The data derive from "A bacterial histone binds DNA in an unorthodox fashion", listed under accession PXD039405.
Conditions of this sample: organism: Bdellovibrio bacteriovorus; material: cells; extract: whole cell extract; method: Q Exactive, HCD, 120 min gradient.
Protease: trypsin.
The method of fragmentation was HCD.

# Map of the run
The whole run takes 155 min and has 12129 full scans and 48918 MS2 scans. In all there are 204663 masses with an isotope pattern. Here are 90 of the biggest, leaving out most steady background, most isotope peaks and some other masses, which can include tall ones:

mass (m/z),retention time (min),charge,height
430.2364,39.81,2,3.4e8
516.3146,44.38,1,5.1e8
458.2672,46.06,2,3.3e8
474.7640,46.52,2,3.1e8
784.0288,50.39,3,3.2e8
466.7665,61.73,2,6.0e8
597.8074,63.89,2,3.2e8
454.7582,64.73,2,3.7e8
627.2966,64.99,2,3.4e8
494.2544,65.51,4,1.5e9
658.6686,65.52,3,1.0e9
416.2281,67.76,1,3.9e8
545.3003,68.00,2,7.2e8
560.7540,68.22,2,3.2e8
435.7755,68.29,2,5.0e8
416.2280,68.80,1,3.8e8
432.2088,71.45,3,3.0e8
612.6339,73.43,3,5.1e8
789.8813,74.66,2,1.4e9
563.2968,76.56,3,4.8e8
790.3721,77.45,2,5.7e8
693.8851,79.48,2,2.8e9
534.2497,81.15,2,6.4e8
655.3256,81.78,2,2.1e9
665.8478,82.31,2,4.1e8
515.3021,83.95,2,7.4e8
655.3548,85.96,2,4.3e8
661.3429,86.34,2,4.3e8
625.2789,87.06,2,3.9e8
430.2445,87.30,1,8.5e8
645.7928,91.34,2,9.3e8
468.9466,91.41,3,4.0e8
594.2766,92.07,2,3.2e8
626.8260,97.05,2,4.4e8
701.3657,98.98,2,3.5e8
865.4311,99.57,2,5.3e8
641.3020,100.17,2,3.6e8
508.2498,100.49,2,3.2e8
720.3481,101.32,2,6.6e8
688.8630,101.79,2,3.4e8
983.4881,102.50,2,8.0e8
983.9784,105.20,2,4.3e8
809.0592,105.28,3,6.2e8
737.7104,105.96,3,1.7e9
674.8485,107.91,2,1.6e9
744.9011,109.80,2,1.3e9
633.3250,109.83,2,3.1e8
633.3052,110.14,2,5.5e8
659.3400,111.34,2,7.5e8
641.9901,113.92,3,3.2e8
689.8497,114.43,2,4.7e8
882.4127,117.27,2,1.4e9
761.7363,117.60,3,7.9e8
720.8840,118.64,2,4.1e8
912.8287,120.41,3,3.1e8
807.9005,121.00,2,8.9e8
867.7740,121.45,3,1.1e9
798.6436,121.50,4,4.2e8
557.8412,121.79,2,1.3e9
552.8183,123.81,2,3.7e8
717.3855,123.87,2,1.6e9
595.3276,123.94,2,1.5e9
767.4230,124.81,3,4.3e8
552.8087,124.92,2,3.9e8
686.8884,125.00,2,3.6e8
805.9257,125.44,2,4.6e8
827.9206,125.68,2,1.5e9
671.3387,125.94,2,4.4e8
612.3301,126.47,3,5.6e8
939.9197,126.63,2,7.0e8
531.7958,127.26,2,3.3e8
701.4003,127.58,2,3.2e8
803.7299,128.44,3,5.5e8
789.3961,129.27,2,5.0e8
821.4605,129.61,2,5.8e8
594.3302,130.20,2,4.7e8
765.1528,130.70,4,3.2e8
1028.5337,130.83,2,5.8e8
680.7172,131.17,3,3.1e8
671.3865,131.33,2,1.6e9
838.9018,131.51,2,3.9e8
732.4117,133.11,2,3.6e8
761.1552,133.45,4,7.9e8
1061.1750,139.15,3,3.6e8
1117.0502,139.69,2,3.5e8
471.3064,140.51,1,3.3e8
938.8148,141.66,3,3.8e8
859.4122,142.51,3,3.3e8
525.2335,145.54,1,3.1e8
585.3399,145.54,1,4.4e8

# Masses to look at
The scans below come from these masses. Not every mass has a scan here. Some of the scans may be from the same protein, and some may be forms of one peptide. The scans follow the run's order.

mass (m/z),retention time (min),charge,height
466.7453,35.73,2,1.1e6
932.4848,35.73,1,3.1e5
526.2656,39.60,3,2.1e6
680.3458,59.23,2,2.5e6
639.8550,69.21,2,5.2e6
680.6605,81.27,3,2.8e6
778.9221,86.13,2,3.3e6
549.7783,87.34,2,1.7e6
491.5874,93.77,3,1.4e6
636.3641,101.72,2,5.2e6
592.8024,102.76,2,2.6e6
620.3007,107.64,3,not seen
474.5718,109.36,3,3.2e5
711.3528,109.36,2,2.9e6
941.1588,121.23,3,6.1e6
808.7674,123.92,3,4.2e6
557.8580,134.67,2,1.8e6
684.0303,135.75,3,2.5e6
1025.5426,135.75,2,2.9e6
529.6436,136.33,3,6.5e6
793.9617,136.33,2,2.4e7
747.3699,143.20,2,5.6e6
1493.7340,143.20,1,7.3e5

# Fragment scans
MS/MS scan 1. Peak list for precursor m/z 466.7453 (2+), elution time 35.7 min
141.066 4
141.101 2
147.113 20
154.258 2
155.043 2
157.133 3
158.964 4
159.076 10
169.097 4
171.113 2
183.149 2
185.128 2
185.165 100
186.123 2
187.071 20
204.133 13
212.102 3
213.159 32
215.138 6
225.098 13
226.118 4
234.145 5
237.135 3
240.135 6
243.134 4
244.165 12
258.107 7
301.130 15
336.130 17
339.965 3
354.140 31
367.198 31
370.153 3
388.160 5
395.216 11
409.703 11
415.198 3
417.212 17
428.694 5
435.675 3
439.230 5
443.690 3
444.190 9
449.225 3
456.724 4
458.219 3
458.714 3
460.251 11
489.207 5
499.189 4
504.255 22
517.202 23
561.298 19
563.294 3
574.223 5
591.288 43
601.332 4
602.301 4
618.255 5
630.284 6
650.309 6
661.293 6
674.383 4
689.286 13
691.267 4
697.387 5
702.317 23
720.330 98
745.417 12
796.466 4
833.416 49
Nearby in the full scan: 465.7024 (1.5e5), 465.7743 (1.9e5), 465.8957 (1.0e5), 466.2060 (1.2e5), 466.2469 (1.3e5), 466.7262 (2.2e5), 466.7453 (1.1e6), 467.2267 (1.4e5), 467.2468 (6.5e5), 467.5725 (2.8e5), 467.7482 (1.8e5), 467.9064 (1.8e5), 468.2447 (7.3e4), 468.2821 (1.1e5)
ID: VLESHYGK
Chance of being right: 99%
Matched peaks: {"a2": 185.165, "y6": 720.330, "y7": 833.416, "y5": 591.288, "b2": 213.159, "y3": 367.198, "internal-ESH": 354.140, "internal-ESHY": 517.202, "y6-H2O": 702.317, "y4": 504.255, "y1": 147.113, "internal-ESH-H2O": 336.130, "y7++": 417.212, "internal-HY": 301.130, "internal-SH": 225.098, "y2": 204.133, "internal-LE-CO": 215.138, "internal-SHY": 388.160, "internal-LE": 243.134, "internal-SHY-H2O": 370.153, "y2-H2O": 186.123}

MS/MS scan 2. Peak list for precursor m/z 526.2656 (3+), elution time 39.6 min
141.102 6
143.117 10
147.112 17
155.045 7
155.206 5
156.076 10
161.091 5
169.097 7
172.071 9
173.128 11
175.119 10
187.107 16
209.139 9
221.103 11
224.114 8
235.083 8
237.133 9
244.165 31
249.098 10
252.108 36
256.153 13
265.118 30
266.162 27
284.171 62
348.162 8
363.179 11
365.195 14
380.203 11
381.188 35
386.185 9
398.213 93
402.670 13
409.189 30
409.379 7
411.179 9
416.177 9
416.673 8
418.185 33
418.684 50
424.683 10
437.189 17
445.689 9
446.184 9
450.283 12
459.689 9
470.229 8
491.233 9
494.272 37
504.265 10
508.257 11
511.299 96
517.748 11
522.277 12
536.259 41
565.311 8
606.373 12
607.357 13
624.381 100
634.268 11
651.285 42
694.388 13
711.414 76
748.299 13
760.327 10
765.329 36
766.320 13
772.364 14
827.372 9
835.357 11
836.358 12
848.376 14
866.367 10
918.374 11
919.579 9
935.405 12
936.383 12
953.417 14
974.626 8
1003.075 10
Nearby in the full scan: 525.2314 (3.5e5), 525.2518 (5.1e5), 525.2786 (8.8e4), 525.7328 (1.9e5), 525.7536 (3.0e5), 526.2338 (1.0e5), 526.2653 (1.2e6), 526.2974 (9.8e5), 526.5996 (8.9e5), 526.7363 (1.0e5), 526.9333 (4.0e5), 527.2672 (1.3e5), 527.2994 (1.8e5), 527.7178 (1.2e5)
ID: GNQHVDNTSLINHK
Chance of being right: 99%
Matched peaks: {"y5": 624.381, "y4": 511.299, "y3": 398.213, "y6": 711.414, "y2": 284.171, "b6": 651.285, "b5": 536.259, "y4-NH3": 494.272, "internal-NH": 252.108, "b7": 765.329, "y3-NH3": 381.188, "y2-H2O": 266.162, "b4": 437.189, "y1": 147.112, "b9": 953.417, "internal-QHV": 365.195, "b8-H2O": 848.376, "y6-NH3": 694.388, "b7-NH3": 748.299, "y4++": 256.153, "y5-NH3": 607.357, "b9-NH3": 936.383, "b9-H2O": 935.405, "b6-NH3": 634.268, "y3-H2O": 380.203, "b8-H2O++": 424.683, "b8": 866.367, "b2": 172.071, "internal-HV": 237.133, "internal-HV-CO": 209.139, "internal-NH-CO": 224.114, "b2-NH3": 155.045}

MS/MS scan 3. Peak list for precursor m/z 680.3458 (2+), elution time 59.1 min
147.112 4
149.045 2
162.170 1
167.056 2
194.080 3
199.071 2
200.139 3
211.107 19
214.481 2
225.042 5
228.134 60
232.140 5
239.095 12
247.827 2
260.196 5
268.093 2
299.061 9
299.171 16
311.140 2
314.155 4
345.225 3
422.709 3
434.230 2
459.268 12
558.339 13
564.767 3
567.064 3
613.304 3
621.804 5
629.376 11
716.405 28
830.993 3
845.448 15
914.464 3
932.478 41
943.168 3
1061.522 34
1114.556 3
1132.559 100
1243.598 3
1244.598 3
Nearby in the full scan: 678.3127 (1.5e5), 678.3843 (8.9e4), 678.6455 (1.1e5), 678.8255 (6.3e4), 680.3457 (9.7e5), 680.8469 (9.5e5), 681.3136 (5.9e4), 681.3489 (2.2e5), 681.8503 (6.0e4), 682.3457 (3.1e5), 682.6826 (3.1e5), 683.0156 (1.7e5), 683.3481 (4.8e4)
ID: VQAESESAVNIGR
Chance of being right: 99%
Matched peaks: {"y11": 1132.559, "b2": 228.134, "y9": 932.478, "y10": 1061.522, "y7": 716.405, "b2-NH3": 211.107, "b3": 299.171, "y8": 845.448, "y5": 558.339, "y4": 459.268, "y6": 629.376, "y12-H2O++": 621.804, "y2": 232.140, "y12-NH3 isotope": 1244.598, "a2": 200.139, "y12-NH3": 1243.598, "y9-H2O": 914.464, "y11-H2O": 1114.556, "y3": 345.225}

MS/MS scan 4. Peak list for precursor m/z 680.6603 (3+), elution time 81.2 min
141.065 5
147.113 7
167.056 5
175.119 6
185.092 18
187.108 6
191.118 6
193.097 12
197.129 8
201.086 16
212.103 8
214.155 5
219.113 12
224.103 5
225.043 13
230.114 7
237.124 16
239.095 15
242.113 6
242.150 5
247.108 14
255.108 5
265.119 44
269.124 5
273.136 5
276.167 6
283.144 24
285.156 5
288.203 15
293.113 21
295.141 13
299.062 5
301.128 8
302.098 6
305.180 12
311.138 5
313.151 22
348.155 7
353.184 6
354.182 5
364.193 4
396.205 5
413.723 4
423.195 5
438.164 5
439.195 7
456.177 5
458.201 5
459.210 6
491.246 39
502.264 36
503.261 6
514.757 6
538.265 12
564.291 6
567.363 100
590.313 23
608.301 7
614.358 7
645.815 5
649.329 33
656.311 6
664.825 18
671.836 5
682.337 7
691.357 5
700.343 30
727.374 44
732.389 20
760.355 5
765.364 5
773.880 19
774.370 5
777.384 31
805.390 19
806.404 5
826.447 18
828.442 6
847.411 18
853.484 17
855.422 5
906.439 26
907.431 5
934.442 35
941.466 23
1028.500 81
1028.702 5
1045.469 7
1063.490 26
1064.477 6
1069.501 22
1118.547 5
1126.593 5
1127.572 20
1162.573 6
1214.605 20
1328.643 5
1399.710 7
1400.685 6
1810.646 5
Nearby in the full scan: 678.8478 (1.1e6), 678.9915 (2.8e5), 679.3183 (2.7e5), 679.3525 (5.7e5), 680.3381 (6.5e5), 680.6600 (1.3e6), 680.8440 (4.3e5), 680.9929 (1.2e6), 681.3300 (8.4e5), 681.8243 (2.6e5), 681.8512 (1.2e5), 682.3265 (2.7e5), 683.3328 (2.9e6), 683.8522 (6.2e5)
ID: AGTTYFANSVSDVHVGESAK
Chance of being right: 99%
Matched peaks: {"y10": 1028.500, "y7": 727.374, "y5": 491.246, "y14++": 700.343, "y6": 590.313, "y9": 941.466, "b4-H2O": 313.151, "y12": 1214.605, "y11": 1127.572, "y15++": 773.880, "y13++": 664.825, "y8": 826.447, "y5-H2O++": 237.124, "y3": 305.180, "b3-H2O": 212.103, "y1": 147.113, "b3": 230.114, "internal-SDVH": 439.195, "y11++": 564.291, "y13-NH3++": 656.311, "y10++": 514.757, "y13": 1328.643, "y15-NH3++": 765.364, "internal-HVGE": 423.195, "y16++": 855.422, "y7++": 364.193, "y8++": 413.723}
Looks chimeric with: EYYEQFPETR [z=2] - y1 175.119, y2 276.167, b2 293.113, b3 456.177, y4 502.264, y5 649.329, y6 777.384, y8 1069.501

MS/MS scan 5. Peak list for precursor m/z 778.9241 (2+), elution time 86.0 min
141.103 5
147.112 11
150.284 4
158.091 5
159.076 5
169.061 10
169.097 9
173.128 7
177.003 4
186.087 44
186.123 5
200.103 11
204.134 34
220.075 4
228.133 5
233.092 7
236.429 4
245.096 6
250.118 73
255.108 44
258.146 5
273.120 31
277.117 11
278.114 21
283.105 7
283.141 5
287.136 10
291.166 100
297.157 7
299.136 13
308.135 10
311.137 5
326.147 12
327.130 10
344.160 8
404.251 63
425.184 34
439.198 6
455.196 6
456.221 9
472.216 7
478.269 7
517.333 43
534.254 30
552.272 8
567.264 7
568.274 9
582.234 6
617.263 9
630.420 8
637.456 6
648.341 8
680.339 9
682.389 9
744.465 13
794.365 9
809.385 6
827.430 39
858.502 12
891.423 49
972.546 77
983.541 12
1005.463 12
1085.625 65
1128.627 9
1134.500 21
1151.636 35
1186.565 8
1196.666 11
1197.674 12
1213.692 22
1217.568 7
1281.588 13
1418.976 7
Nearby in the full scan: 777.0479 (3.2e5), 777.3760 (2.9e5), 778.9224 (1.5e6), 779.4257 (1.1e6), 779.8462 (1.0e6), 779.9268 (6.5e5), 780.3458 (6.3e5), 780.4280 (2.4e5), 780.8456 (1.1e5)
ID: ANSAQLNNNLLLSGK
Chance of being right: 99%
Matched peaks: {"y3": 291.166, "y9": 972.546, "y10": 1085.625, "y4": 404.251, "b2": 186.087, "b3-H2O": 255.108, "y5": 517.333, "y2": 204.134, "b3": 273.120, "y11": 1213.692, "y7": 744.465, "b4-H2O": 326.147, "y8": 858.502, "y11-NH3 isotope": 1197.674, "y11-NH3": 1196.666, "y1": 147.112, "internal-AQ": 200.103, "internal-SAQ": 287.136, "b2-NH3": 169.061, "b4-NH3": 327.130, "b6-NH3": 568.274, "internal-LNNN": 456.221, "b4": 344.160, "y6": 630.420, "b5": 472.216, "y9-NH3++": 478.269, "b5-NH3": 455.196, "internal-LSG": 258.146, "internal-LN": 228.133, "a2": 158.091, "y2-H2O": 186.123, "internal-SA": 159.076}
Looks chimeric with: NYFENPM[Oxidation]IGSDQK [z=2] - b2 278.114, b3 425.184, y5 534.254, y8 891.423, y9 1005.463

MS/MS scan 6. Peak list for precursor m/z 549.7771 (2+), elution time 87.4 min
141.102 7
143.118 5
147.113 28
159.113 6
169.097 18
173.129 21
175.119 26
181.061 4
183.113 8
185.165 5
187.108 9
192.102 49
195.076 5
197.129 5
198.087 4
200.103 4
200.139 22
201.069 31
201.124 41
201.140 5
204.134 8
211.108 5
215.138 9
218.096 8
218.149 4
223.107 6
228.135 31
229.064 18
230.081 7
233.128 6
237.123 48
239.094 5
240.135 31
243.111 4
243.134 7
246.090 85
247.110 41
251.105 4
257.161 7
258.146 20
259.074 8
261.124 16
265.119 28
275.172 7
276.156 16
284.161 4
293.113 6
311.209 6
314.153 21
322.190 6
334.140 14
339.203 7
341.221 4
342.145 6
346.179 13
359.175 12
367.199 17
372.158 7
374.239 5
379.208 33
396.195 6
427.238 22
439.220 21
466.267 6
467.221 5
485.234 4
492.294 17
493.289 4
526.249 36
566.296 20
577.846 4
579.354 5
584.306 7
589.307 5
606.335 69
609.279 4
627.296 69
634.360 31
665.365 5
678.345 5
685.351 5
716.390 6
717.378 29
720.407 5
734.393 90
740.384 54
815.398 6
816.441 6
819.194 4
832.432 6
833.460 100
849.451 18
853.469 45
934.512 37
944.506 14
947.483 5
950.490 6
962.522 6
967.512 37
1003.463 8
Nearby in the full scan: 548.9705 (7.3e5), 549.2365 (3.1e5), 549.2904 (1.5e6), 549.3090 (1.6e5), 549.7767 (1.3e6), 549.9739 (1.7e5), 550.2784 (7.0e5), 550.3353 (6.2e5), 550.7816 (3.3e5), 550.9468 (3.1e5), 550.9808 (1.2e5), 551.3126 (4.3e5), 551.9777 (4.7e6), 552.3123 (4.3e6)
ID: MNLLTSYEK
Chance of being right: 99%
Matched peaks: {"b2": 246.090, "y5": 627.296, "y6": 740.384, "y7": 853.469, "y8": 967.512, "y4": 526.249, "y1": 147.113, "y7++": 427.238, "y5++": 314.153, "y3": 439.220, "y2-H2O": 258.146, "b2-NH3": 229.064, "y2": 276.156, "b3": 359.175, "a2": 218.096, "y8-NH3": 950.490, "b3-NH3": 342.145, "internal-NLL": 341.221}
Looks chimeric with: YTVQNLGFR [z=2] - y1 175.119, b2 265.119, y2 322.190, y3 379.208, y4 492.294, y5 606.335, y6 734.393, y7 833.460, y8 934.512

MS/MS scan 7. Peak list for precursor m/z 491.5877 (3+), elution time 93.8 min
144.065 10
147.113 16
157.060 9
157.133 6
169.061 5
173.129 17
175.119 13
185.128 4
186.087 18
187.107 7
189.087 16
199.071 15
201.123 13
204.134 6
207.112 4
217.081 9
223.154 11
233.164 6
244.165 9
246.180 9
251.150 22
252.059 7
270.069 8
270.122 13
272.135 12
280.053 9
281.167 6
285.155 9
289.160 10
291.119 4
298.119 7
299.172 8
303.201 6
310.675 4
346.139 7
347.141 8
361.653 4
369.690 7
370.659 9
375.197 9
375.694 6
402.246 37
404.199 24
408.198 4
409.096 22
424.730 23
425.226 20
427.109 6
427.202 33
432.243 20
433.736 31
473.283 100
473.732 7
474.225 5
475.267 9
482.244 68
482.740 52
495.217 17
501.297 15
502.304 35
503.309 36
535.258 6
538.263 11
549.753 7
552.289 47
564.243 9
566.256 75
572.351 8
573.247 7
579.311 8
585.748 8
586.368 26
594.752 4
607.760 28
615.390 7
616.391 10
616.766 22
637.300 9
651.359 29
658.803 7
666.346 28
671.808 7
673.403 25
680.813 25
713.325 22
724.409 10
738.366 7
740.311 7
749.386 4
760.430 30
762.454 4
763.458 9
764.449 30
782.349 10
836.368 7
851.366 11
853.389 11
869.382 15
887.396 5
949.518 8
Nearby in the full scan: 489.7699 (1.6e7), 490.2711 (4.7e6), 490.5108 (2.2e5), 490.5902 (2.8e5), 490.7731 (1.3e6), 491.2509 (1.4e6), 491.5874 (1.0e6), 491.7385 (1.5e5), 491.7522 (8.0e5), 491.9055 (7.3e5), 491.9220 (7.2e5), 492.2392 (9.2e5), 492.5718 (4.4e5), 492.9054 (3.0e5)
ID: HLDEAFSSLALNR
Chance of being right: 99%
Matched peaks: {"y4": 473.283, "b5": 566.256, "y3": 402.246, "y7": 760.430, "y5": 586.368, "y6": 673.403, "b2": 251.150, "b6": 713.325, "b4": 495.217, "b8-H2O": 869.382, "y1": 175.119, "y2-NH3": 272.135, "a5": 538.263, "a2": 223.154, "b7-H2O": 782.349, "y2": 289.160, "internal-ALN": 299.172, "b8": 887.396}

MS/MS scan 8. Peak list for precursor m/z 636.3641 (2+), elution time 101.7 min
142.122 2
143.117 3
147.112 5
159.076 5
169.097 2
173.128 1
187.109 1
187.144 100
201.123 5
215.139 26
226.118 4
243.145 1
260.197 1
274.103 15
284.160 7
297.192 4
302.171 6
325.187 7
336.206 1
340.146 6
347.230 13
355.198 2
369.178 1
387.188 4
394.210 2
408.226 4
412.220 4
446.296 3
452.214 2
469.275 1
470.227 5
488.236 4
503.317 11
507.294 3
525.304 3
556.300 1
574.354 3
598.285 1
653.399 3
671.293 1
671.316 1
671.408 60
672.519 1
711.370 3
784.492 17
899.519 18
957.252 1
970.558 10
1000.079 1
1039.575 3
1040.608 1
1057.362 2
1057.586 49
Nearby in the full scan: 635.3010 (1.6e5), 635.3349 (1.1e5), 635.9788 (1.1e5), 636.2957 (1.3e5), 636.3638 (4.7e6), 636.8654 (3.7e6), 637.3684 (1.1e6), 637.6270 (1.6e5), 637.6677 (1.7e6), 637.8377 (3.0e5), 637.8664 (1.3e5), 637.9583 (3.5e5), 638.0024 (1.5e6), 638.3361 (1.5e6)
ID: TLSADLPAGVSLK
Chance of being right: 99%
Matched peaks: {"a2": 187.144, "y7": 671.408, "y11": 1057.586, "b2": 215.139, "y9": 899.519, "y8": 784.492, "internal-SAD": 274.103, "y3": 347.230, "y5": 503.317, "y10": 970.558, "b3-H2O": 284.160, "internal-PAGV": 325.187, "b3": 302.171, "internal-LS": 201.123, "internal-SA": 159.076, "b5-H2O": 470.227, "y1": 147.112, "internal-LSAD": 387.188, "b5": 488.236, "internal-PAG": 226.118, "internal-PAGVS": 412.220, "y11-H2O": 1039.575, "internal-PAGVSL": 525.304, "y7-H2O": 653.399, "y4": 446.296, "y6": 574.354, "b4-H2O": 355.198, "internal-PA": 169.097, "internal-LS-CO": 173.128, "y2": 260.197, "internal-VS": 187.109, "y7++": 336.206}

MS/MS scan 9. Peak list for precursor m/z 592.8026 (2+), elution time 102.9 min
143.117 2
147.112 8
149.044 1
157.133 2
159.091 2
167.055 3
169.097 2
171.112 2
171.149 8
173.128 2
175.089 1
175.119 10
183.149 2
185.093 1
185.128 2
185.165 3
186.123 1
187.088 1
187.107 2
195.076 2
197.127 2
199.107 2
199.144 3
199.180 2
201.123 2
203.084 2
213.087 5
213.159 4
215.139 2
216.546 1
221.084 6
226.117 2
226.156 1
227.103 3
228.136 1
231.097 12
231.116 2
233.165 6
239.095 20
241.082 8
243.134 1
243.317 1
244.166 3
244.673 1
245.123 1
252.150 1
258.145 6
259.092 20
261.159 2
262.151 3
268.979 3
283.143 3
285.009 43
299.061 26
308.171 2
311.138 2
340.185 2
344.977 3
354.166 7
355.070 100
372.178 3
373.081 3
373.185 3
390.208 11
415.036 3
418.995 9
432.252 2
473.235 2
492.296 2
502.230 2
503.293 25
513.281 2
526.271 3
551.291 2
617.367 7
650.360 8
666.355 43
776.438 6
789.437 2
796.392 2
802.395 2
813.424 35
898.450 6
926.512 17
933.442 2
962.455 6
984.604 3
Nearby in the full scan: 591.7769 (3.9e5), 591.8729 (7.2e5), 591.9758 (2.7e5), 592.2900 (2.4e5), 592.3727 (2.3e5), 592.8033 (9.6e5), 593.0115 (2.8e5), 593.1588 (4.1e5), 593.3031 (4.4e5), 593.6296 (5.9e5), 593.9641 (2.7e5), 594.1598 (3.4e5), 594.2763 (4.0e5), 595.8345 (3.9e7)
ID: EELFYLQSR
Chance of being right: 99%
Matched peaks: {"y5": 666.355, "y6": 813.424, "y4": 503.293, "b2": 259.092, "y7": 926.512, "a2": 231.097, "y3": 390.208, "y1": 175.119, "b2-H2O": 241.082, "b3-H2O": 354.166, "y2": 262.151, "y3-NH3": 373.185, "b3": 372.178, "y6-NH3": 796.392, "y4++": 252.150, "y2-NH3": 245.123}

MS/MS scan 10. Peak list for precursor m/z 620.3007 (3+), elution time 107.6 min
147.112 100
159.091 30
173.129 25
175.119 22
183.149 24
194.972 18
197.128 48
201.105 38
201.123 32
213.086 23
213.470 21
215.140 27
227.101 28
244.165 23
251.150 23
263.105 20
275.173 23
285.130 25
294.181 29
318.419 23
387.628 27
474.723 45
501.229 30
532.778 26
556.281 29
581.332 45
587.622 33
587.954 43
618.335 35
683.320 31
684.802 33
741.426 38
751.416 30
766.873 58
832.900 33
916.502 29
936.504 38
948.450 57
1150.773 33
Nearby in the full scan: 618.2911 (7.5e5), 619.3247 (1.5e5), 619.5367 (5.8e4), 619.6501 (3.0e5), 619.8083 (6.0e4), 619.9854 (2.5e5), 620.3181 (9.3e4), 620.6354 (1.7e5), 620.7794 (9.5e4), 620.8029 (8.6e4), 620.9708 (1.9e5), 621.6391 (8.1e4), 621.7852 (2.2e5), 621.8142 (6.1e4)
ID: none found

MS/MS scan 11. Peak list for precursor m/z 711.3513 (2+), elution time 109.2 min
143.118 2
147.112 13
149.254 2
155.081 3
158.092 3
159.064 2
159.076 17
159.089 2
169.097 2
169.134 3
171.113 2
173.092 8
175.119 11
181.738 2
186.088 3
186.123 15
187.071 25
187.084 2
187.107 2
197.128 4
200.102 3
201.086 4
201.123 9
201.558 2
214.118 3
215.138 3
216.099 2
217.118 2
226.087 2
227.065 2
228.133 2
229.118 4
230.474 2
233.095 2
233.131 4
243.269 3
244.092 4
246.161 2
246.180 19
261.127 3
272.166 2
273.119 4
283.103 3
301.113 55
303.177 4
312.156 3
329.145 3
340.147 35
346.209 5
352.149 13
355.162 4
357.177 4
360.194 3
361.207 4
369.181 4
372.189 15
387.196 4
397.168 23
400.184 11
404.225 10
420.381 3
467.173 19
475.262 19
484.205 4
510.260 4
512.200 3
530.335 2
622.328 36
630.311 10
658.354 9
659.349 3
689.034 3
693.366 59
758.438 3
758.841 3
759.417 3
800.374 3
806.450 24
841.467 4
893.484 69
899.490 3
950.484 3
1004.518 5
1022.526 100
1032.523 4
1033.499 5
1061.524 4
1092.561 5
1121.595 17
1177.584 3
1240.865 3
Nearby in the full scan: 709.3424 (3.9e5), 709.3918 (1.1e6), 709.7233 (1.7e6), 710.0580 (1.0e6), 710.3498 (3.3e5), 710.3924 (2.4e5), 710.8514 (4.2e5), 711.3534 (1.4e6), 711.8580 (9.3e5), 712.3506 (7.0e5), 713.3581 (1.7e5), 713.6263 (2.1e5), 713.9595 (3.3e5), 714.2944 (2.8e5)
ID: DANVESLAFATGAR
Chance of being right: 90%
Matched peaks: {"y10": 1022.526, "y9": 893.484, "y7": 693.366, "b3": 301.113, "y6": 622.328, "b2": 187.071, "y8": 806.450, "y5": 475.262, "a2": 159.076, "y11": 1121.595, "a4": 372.189, "internal-NV-CO": 186.123, "b4": 400.184, "y1": 175.119, "y4": 404.225, "internal-SL": 201.123, "internal-AT": 173.092, "y10-H2O": 1004.518, "y4-NH3": 387.196, "a3": 273.119, "y3": 303.177, "internal-VE": 229.118, "internal-AT-H2O": 155.081, "internal-AN": 186.088, "b3-H2O": 283.103, "b8": 800.374, "internal-NV": 214.118, "b5-NH3": 512.200, "y1-NH3": 158.092}

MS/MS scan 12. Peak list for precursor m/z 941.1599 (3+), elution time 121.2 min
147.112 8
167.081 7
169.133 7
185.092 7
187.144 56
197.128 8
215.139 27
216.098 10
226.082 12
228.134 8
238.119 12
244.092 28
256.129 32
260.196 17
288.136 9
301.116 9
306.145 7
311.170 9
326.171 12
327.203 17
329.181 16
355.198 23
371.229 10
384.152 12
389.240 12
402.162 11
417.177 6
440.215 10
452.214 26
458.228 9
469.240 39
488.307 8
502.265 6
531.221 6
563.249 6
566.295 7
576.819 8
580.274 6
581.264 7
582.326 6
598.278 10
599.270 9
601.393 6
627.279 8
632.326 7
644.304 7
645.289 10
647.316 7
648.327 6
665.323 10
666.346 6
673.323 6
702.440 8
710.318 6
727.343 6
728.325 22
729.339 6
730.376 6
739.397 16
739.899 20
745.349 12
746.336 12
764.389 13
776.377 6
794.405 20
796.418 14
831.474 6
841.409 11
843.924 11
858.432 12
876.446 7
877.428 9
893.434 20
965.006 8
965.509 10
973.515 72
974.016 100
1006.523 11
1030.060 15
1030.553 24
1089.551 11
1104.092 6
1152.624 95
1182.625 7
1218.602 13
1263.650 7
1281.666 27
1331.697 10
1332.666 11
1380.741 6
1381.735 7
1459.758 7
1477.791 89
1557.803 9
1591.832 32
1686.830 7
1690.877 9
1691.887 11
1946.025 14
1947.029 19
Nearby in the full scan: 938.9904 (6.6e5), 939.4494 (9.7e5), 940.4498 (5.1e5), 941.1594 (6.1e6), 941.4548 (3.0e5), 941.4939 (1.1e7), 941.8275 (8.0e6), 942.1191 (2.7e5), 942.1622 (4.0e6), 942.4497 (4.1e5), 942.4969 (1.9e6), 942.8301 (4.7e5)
ID: TLNEGTFLPSAVNPVEPSHETLVEIK
Chance of being right: 99%
Matched peaks: {"y10": 1152.624, "y13": 1477.791, "a2": 187.144, "internal-PSAVN": 469.240, "internal-PSA": 256.129, "y14": 1591.832, "internal-NE": 244.092, "b2": 215.139, "y11": 1281.666, "y19++ isotope": 1030.553, "internal-PSAV": 355.198, "y13++ isotope": 739.899, "y18 isotope": 1947.029, "y2": 260.196, "y13++": 739.397, "b3": 329.181, "y19++": 1030.060, "y14++": 796.418, "y18": 1946.025, "internal-NE-H2O": 226.082, "y3": 389.240, "b7-NH3": 746.336, "internal-PSA-H2O": 238.119, "b7-H2O": 745.349, "internal-PVE": 326.171, "b8-H2O": 858.432, "internal-NEGT": 402.162, "y18-NH3++ isotope": 965.509, "b4-H2O": 440.215, "b6-H2O": 598.278, "internal-PSHETL": 665.323, "internal-NE-CO": 216.098, "y3-H2O": 371.229, "b3-H2O": 311.170, "internal-NEG": 301.116, "b4": 458.228, "internal-GTF-H2O": 288.136, "b6-NH3": 599.270, "y6": 702.440, "b2-H2O": 197.128, "y10++": 576.819, "y18-NH3++": 965.006, "y1": 147.112, "internal-LN": 228.134, "y4": 488.307, "internal-PS-H2O": 167.081, "y11-H2O++": 632.326, "internal-PVEPSH": 647.316, "b8": 876.446, "y12 isotope": 1381.735, "y11-H2O": 1263.650, "y22++": 1182.625, "internal-PS": 185.092, "internal-PSAVNP": 566.295, "internal-GTF": 306.145, "y12": 1380.741, "y5": 601.393, "y7": 831.474}

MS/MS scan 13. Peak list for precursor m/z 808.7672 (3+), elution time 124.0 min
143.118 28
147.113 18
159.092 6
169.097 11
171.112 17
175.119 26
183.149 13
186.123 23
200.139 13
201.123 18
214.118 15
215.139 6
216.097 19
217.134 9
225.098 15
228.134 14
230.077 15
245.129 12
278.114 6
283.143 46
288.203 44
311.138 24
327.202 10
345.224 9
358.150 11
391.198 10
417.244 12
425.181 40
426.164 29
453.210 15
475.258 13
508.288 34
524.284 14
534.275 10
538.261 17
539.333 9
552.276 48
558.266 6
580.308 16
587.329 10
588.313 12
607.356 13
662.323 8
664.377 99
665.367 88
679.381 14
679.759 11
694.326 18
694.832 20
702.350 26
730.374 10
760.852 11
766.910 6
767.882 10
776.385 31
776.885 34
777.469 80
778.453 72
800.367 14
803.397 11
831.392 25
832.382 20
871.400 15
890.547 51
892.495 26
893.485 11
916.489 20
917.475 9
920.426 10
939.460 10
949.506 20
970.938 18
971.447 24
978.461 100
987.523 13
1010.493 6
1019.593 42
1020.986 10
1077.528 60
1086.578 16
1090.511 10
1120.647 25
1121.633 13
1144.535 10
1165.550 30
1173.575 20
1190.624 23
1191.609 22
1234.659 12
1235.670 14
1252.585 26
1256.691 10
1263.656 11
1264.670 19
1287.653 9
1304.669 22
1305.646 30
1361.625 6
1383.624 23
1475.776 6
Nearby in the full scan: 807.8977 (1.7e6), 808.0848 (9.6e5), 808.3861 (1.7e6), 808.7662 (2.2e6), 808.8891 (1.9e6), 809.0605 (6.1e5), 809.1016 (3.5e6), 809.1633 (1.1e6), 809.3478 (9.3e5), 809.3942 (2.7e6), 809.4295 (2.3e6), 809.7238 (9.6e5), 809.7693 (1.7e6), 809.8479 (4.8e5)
ID: HSLDVILNGPGSNTEILGVYAVR
Chance of being right: 99%
Matched peaks: {"y6": 664.377, "b6": 665.367, "y7": 777.469, "b7": 778.453, "y8": 890.547, "b5": 552.276, "y9": 1019.593, "y4": 508.288, "y1": 175.119, "b8": 892.495, "y10": 1120.647, "b12": 1190.624, "b13": 1304.669, "b12-NH3": 1173.575, "b14-NH3++": 694.832, "b9": 949.506, "b11-NH3": 1086.578, "b2": 225.098, "b4": 453.210, "a5": 524.284, "y11 isotope": 1235.670, "y5": 607.356, "b9++": 475.258, "y11": 1234.659, "b5-H2O": 534.275, "internal-GVYA": 391.198, "b15++": 767.882, "y3": 345.224, "b13-NH3": 1287.653, "y15++": 766.910, "y14": 1475.776}
Looks chimeric with: FYNLVFENQGDLR [z=2] - y2 288.203, b2 311.138, b3 425.181, y5 588.313, y6 702.350, y7 831.392, y8 978.461, y9 1077.528

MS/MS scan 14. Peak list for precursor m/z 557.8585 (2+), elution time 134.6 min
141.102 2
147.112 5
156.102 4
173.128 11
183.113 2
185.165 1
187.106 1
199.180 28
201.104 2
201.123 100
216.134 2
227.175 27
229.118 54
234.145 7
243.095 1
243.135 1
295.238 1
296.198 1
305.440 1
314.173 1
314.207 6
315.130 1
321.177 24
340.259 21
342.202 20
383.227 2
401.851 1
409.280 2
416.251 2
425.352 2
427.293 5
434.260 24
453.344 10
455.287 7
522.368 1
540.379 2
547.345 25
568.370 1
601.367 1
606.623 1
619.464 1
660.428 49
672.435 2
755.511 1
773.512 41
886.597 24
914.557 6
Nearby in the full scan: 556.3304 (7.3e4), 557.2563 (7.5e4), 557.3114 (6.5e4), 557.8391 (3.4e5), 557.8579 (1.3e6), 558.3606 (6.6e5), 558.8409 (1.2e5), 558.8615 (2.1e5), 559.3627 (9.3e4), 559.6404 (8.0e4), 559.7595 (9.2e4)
ID: DIIIIILSSK
Chance of being right: 99%
Matched peaks: {"a2": 201.123, "b2": 229.118, "y6": 660.428, "y7": 773.512, "internal-II-CO": 199.180, "internal-II": 227.175, "y5": 547.345, "y8": 886.597, "y3": 321.177, "y4": 434.260, "internal-III": 340.259, "b3": 342.202, "internal-IIII": 453.344, "y2": 234.145, "b4": 455.287, "a3": 314.207, "a4": 427.293, "y1": 147.112, "y4-H2O": 416.251, "a5": 540.379, "y2-H2O": 216.134, "b5": 568.370}

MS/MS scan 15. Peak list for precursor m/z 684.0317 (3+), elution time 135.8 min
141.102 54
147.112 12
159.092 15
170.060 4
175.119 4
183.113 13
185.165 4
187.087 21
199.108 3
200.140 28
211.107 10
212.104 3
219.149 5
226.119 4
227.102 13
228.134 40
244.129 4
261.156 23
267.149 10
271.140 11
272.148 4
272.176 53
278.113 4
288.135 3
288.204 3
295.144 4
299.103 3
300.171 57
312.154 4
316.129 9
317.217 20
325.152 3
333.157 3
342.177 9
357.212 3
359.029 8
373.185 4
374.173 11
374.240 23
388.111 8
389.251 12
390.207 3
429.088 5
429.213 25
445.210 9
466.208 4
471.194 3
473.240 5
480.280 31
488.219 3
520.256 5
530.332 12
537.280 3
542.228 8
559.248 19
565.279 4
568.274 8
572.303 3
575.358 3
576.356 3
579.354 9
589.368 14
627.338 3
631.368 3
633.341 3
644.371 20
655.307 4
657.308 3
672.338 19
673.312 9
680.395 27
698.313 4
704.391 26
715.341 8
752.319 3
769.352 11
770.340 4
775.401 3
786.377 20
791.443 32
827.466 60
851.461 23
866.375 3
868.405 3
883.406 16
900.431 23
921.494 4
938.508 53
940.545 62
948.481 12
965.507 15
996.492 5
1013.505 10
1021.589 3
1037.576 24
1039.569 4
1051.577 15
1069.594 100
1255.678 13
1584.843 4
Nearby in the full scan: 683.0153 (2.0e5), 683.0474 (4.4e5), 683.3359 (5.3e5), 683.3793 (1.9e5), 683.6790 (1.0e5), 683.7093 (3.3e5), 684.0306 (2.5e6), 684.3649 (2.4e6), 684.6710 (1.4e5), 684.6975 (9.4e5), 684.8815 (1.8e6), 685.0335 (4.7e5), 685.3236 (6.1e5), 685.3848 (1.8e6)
ID: NLNPEFANIVFFNGVLNK
Chance of being right: 99%
Matched peaks: {"y8": 938.508, "b2": 228.134, "y7": 791.443, "a2": 200.140, "y9": 1037.576, "y2": 261.156, "y3": 374.240, "y6": 644.371, "b7": 786.377, "internal-PEFANI": 672.338, "internal-PEFAN": 559.248, "y1": 147.112, "y5": 530.332, "internal-PEF": 374.173, "b7-NH3": 769.352, "internal-NGV": 271.140, "b2-NH3": 211.107, "b9": 1013.505, "internal-PEFA": 445.210, "b3": 342.177, "b5": 568.274, "b6": 715.341, "y2-NH3": 244.129, "b6-NH3": 698.313, "internal-FFNG": 466.208, "b3-NH3": 325.152, "y3-NH3": 357.212, "internal-FAN": 333.157}

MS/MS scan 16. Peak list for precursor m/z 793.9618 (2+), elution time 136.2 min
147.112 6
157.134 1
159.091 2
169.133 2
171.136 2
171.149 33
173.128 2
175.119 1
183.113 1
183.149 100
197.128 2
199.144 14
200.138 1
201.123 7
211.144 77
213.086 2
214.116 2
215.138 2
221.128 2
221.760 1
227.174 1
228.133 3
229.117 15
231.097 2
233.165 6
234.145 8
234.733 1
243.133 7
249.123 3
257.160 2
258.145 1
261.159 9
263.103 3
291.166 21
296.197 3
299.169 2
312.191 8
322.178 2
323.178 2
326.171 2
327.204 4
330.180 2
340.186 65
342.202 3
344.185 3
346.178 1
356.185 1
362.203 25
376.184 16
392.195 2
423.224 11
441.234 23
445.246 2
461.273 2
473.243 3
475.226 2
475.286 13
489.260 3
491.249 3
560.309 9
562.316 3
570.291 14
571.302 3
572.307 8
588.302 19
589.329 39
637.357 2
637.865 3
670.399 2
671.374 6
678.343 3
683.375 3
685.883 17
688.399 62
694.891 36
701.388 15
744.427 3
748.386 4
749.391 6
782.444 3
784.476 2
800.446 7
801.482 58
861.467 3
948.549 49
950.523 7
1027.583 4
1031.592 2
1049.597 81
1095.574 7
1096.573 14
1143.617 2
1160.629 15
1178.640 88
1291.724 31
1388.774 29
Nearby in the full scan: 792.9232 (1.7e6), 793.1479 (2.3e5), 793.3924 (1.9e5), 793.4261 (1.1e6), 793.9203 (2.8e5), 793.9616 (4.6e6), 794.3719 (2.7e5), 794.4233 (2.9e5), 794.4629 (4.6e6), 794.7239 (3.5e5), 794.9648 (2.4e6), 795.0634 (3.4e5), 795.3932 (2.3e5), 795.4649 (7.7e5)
ID: VVPLETFIVNLAGSK
Chance of being right: 99%
Matched peaks: {"internal-PL-CO": 183.149, "y11": 1178.640, "y10": 1049.597, "internal-PL": 211.144, "internal-PLE": 340.186, "y7": 688.399, "y8": 801.482, "y9": 948.549, "y6": 589.329, "y13++": 694.891, "a2": 171.149, "y12": 1291.724, "y13": 1388.774, "y4": 362.203, "internal-PLET": 441.234, "y3": 291.166, "internal-PLETF": 588.302, "y13-H2O++": 685.883, "internal-PLETFI": 701.388, "y11-H2O": 1160.629, "b2": 199.144, "y5": 475.286, "internal-FI": 261.159, "y6-NH3": 572.307, "y2": 234.145, "internal-LE": 243.133, "y1": 147.112, "internal-FI-CO": 233.165, "y7-NH3": 671.374, "internal-IVN": 327.204, "b3": 296.197, "internal-NL": 228.133, "internal-TF": 249.123, "internal-LETF": 491.249, "y14++": 744.427, "y12-H2O++ isotope": 637.865, "y10-H2O": 1031.592, "internal-LE-CO": 215.138, "internal-VP": 197.128, "y12-H2O++": 637.357, "internal-VP-CO": 169.133, "internal-TFIV": 461.273, "internal-ET": 231.097, "internal-NLA": 299.169, "internal-TF-CO": 221.128, "internal-ET-H2O": 213.086, "internal-PLE-H2O": 322.178, "internal-NL-CO": 200.138}

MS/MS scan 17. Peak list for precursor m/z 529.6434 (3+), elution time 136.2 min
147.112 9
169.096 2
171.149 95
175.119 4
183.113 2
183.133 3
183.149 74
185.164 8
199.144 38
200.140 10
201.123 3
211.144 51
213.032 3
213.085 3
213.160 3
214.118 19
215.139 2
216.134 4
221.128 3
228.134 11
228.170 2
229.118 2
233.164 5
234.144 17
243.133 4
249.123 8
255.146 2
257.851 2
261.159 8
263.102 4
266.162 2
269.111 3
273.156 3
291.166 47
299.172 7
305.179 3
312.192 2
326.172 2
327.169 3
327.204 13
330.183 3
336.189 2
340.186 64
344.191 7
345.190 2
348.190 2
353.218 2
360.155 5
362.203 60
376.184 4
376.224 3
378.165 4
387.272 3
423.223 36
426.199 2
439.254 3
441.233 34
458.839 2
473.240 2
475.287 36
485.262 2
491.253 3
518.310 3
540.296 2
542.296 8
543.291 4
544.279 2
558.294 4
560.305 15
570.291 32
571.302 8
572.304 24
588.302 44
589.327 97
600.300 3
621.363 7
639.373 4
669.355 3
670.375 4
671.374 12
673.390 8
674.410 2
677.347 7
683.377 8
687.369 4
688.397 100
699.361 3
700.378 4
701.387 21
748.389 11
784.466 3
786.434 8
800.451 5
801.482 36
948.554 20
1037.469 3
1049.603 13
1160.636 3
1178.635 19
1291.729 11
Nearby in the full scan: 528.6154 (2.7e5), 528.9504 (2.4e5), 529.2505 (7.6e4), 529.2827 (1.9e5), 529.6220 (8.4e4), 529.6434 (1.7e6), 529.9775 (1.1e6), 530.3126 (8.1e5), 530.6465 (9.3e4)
The same neutral mass as scan 16, at another charge and at about the same time. Recurring here: that scan's y5, y6, y7, y8, y9, y10, y11 and y12.
ID: VVPLETFIVNLAGSK
Chance of being right: 99%
Matched peaks: {"y7": 688.397, "y6": 589.327, "a2": 171.149, "internal-PL-CO": 183.149, "internal-PLE": 340.186, "y4": 362.203, "internal-PL": 211.144, "y3": 291.166, "internal-PLETF": 588.302, "b2": 199.144, "y5": 475.287, "y8": 801.482, "internal-PLET": 441.233, "y6-NH3": 572.304, "internal-PLETFI": 701.387, "y9": 948.554, "internal-VN": 214.118, "y11": 1178.635, "y2": 234.144, "internal-IVN": 327.204, "y10": 1049.603, "y7-NH3": 671.374, "internal-NL": 228.134, "y12": 1291.729, "internal-NL-CO": 200.140, "y1": 147.112, "internal-FI": 261.159, "b7": 786.434, "internal-IV-CO": 185.164, "internal-TF": 249.123, "y4-H2O": 344.191, "b6-H2O": 621.363, "internal-NLA": 299.172, "internal-FI-CO": 233.164, "internal-ETF-H2O": 360.155, "y2-H2O": 216.134, "internal-ETF": 378.165, "internal-LE": 243.133, "b6": 639.373, "y11-H2O": 1160.636, "internal-TF-CO": 221.128, "internal-VPLE": 439.254, "y8-NH3": 784.466, "internal-IV": 213.160, "y3-H2O": 273.156, "internal-LETF": 491.253, "y7-NH3++": 336.189, "internal-LE-CO": 215.139}

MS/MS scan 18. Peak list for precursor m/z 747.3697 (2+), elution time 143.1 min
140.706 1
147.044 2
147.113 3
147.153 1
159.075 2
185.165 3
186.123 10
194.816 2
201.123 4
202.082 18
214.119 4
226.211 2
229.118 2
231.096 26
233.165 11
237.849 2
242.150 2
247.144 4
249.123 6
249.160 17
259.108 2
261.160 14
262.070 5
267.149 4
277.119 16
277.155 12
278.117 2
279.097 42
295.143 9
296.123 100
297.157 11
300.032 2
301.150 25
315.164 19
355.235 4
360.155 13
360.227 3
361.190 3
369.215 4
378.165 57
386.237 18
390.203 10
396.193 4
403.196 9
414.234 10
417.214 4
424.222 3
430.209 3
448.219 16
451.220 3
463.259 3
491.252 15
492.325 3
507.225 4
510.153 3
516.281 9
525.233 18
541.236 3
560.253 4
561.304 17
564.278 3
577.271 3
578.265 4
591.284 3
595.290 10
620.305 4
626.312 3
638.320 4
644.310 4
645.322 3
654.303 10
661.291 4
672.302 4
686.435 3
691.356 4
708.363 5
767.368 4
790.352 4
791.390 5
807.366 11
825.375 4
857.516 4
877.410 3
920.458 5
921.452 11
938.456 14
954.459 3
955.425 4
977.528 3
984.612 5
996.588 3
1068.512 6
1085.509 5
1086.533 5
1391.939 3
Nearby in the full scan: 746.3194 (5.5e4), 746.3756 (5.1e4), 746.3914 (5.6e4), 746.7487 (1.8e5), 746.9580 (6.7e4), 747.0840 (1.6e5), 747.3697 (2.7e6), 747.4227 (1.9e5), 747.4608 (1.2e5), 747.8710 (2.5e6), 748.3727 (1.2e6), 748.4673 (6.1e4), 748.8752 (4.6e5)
ID: ISNVFFTEFIYN
Chance of being right: 99%
Matched peaks: {"y2": 296.123, "internal-FTE": 378.165, "y2-NH3": 279.097, "internal-SNV": 301.150, "b3": 315.164, "internal-FFTE": 525.233, "a4": 386.237, "b5": 561.304, "internal-SNVF": 448.219, "b8": 938.456, "internal-FTE-H2O": 360.155, "b3-H2O": 297.157, "b4": 414.234, "internal-EFI": 390.203, "b9-NH3": 1068.512, "b6": 708.363, "b8-H2O": 920.458, "b9": 1085.509, "b2": 201.123, "internal-FFT": 396.193, "internal-FIY": 424.222}

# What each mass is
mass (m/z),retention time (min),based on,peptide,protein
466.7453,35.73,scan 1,VLESHYGK,sufD
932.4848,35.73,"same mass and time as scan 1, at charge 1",VLESHYGK,sufD
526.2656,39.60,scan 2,GNQHVDNTSLINHK,sufD
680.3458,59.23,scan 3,VQAESESAVNIGR,sufD
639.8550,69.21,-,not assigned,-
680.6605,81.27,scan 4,AGTTYFANSVSDVHVGESAK,sufD
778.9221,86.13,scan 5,ANSAQLNNNLLLSGK,sufD
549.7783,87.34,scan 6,MNLLTSYEK,sufD
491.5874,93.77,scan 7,HLDEAFSSLALNR,sufD
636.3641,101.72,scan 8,TLSADLPAGVSLK,sufD
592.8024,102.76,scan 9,EELFYLQSR,sufD
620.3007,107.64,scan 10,not assigned,-
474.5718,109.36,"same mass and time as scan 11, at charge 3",DANVESLAFATGAR,sufD
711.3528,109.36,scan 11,DANVESLAFATGAR,sufD
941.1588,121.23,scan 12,TLNEGTFLPSAVNPVEPSHETLVEIK,sufD
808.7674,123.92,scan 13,HSLDVILNGPGSNTEILGVYAVR,sufD
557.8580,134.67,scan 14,DIIIIILSSK,Flagellar protein FliL (A0A1Z3ND25)
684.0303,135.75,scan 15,NLNPEFANIVFFNGVLNK,sufD
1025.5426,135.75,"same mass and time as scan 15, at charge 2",NLNPEFANIVFFNGVLNK,sufD
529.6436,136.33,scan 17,VVPLETFIVNLAGSK,Flagellar protein FliL (A0A1Z3ND25)
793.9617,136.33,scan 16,VVPLETFIVNLAGSK,Flagellar protein FliL (A0A1Z3ND25)
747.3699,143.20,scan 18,ISNVFFTEFIYN,Flagellar protein FliL (A0A1Z3ND25)
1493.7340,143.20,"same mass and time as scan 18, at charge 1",ISNVFFTEFIYN,Flagellar protein FliL (A0A1Z3ND25)

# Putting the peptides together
- Scans 1, 2, 3, 4, 5, 6, 7, 8, 9, 11, 12, 13 and 15: 13 peptides of Transport protein involved in the [Fe-S] cluster assembly (sufD, Q6MRA4). These scans cover residues 1-9, 51-76, 78-108, 179-206, 212-224, 232-245, 249-285, 320-334, 364-372 and 407-419 of its 419 residues.
- Scans 14, 16, 17 and 18: 3 peptides of Flagellar protein FliL (B9G79_02800, A0A1Z3ND25). These scans cover residues 86-100, 131-140 and 171-182 of its 182 residues.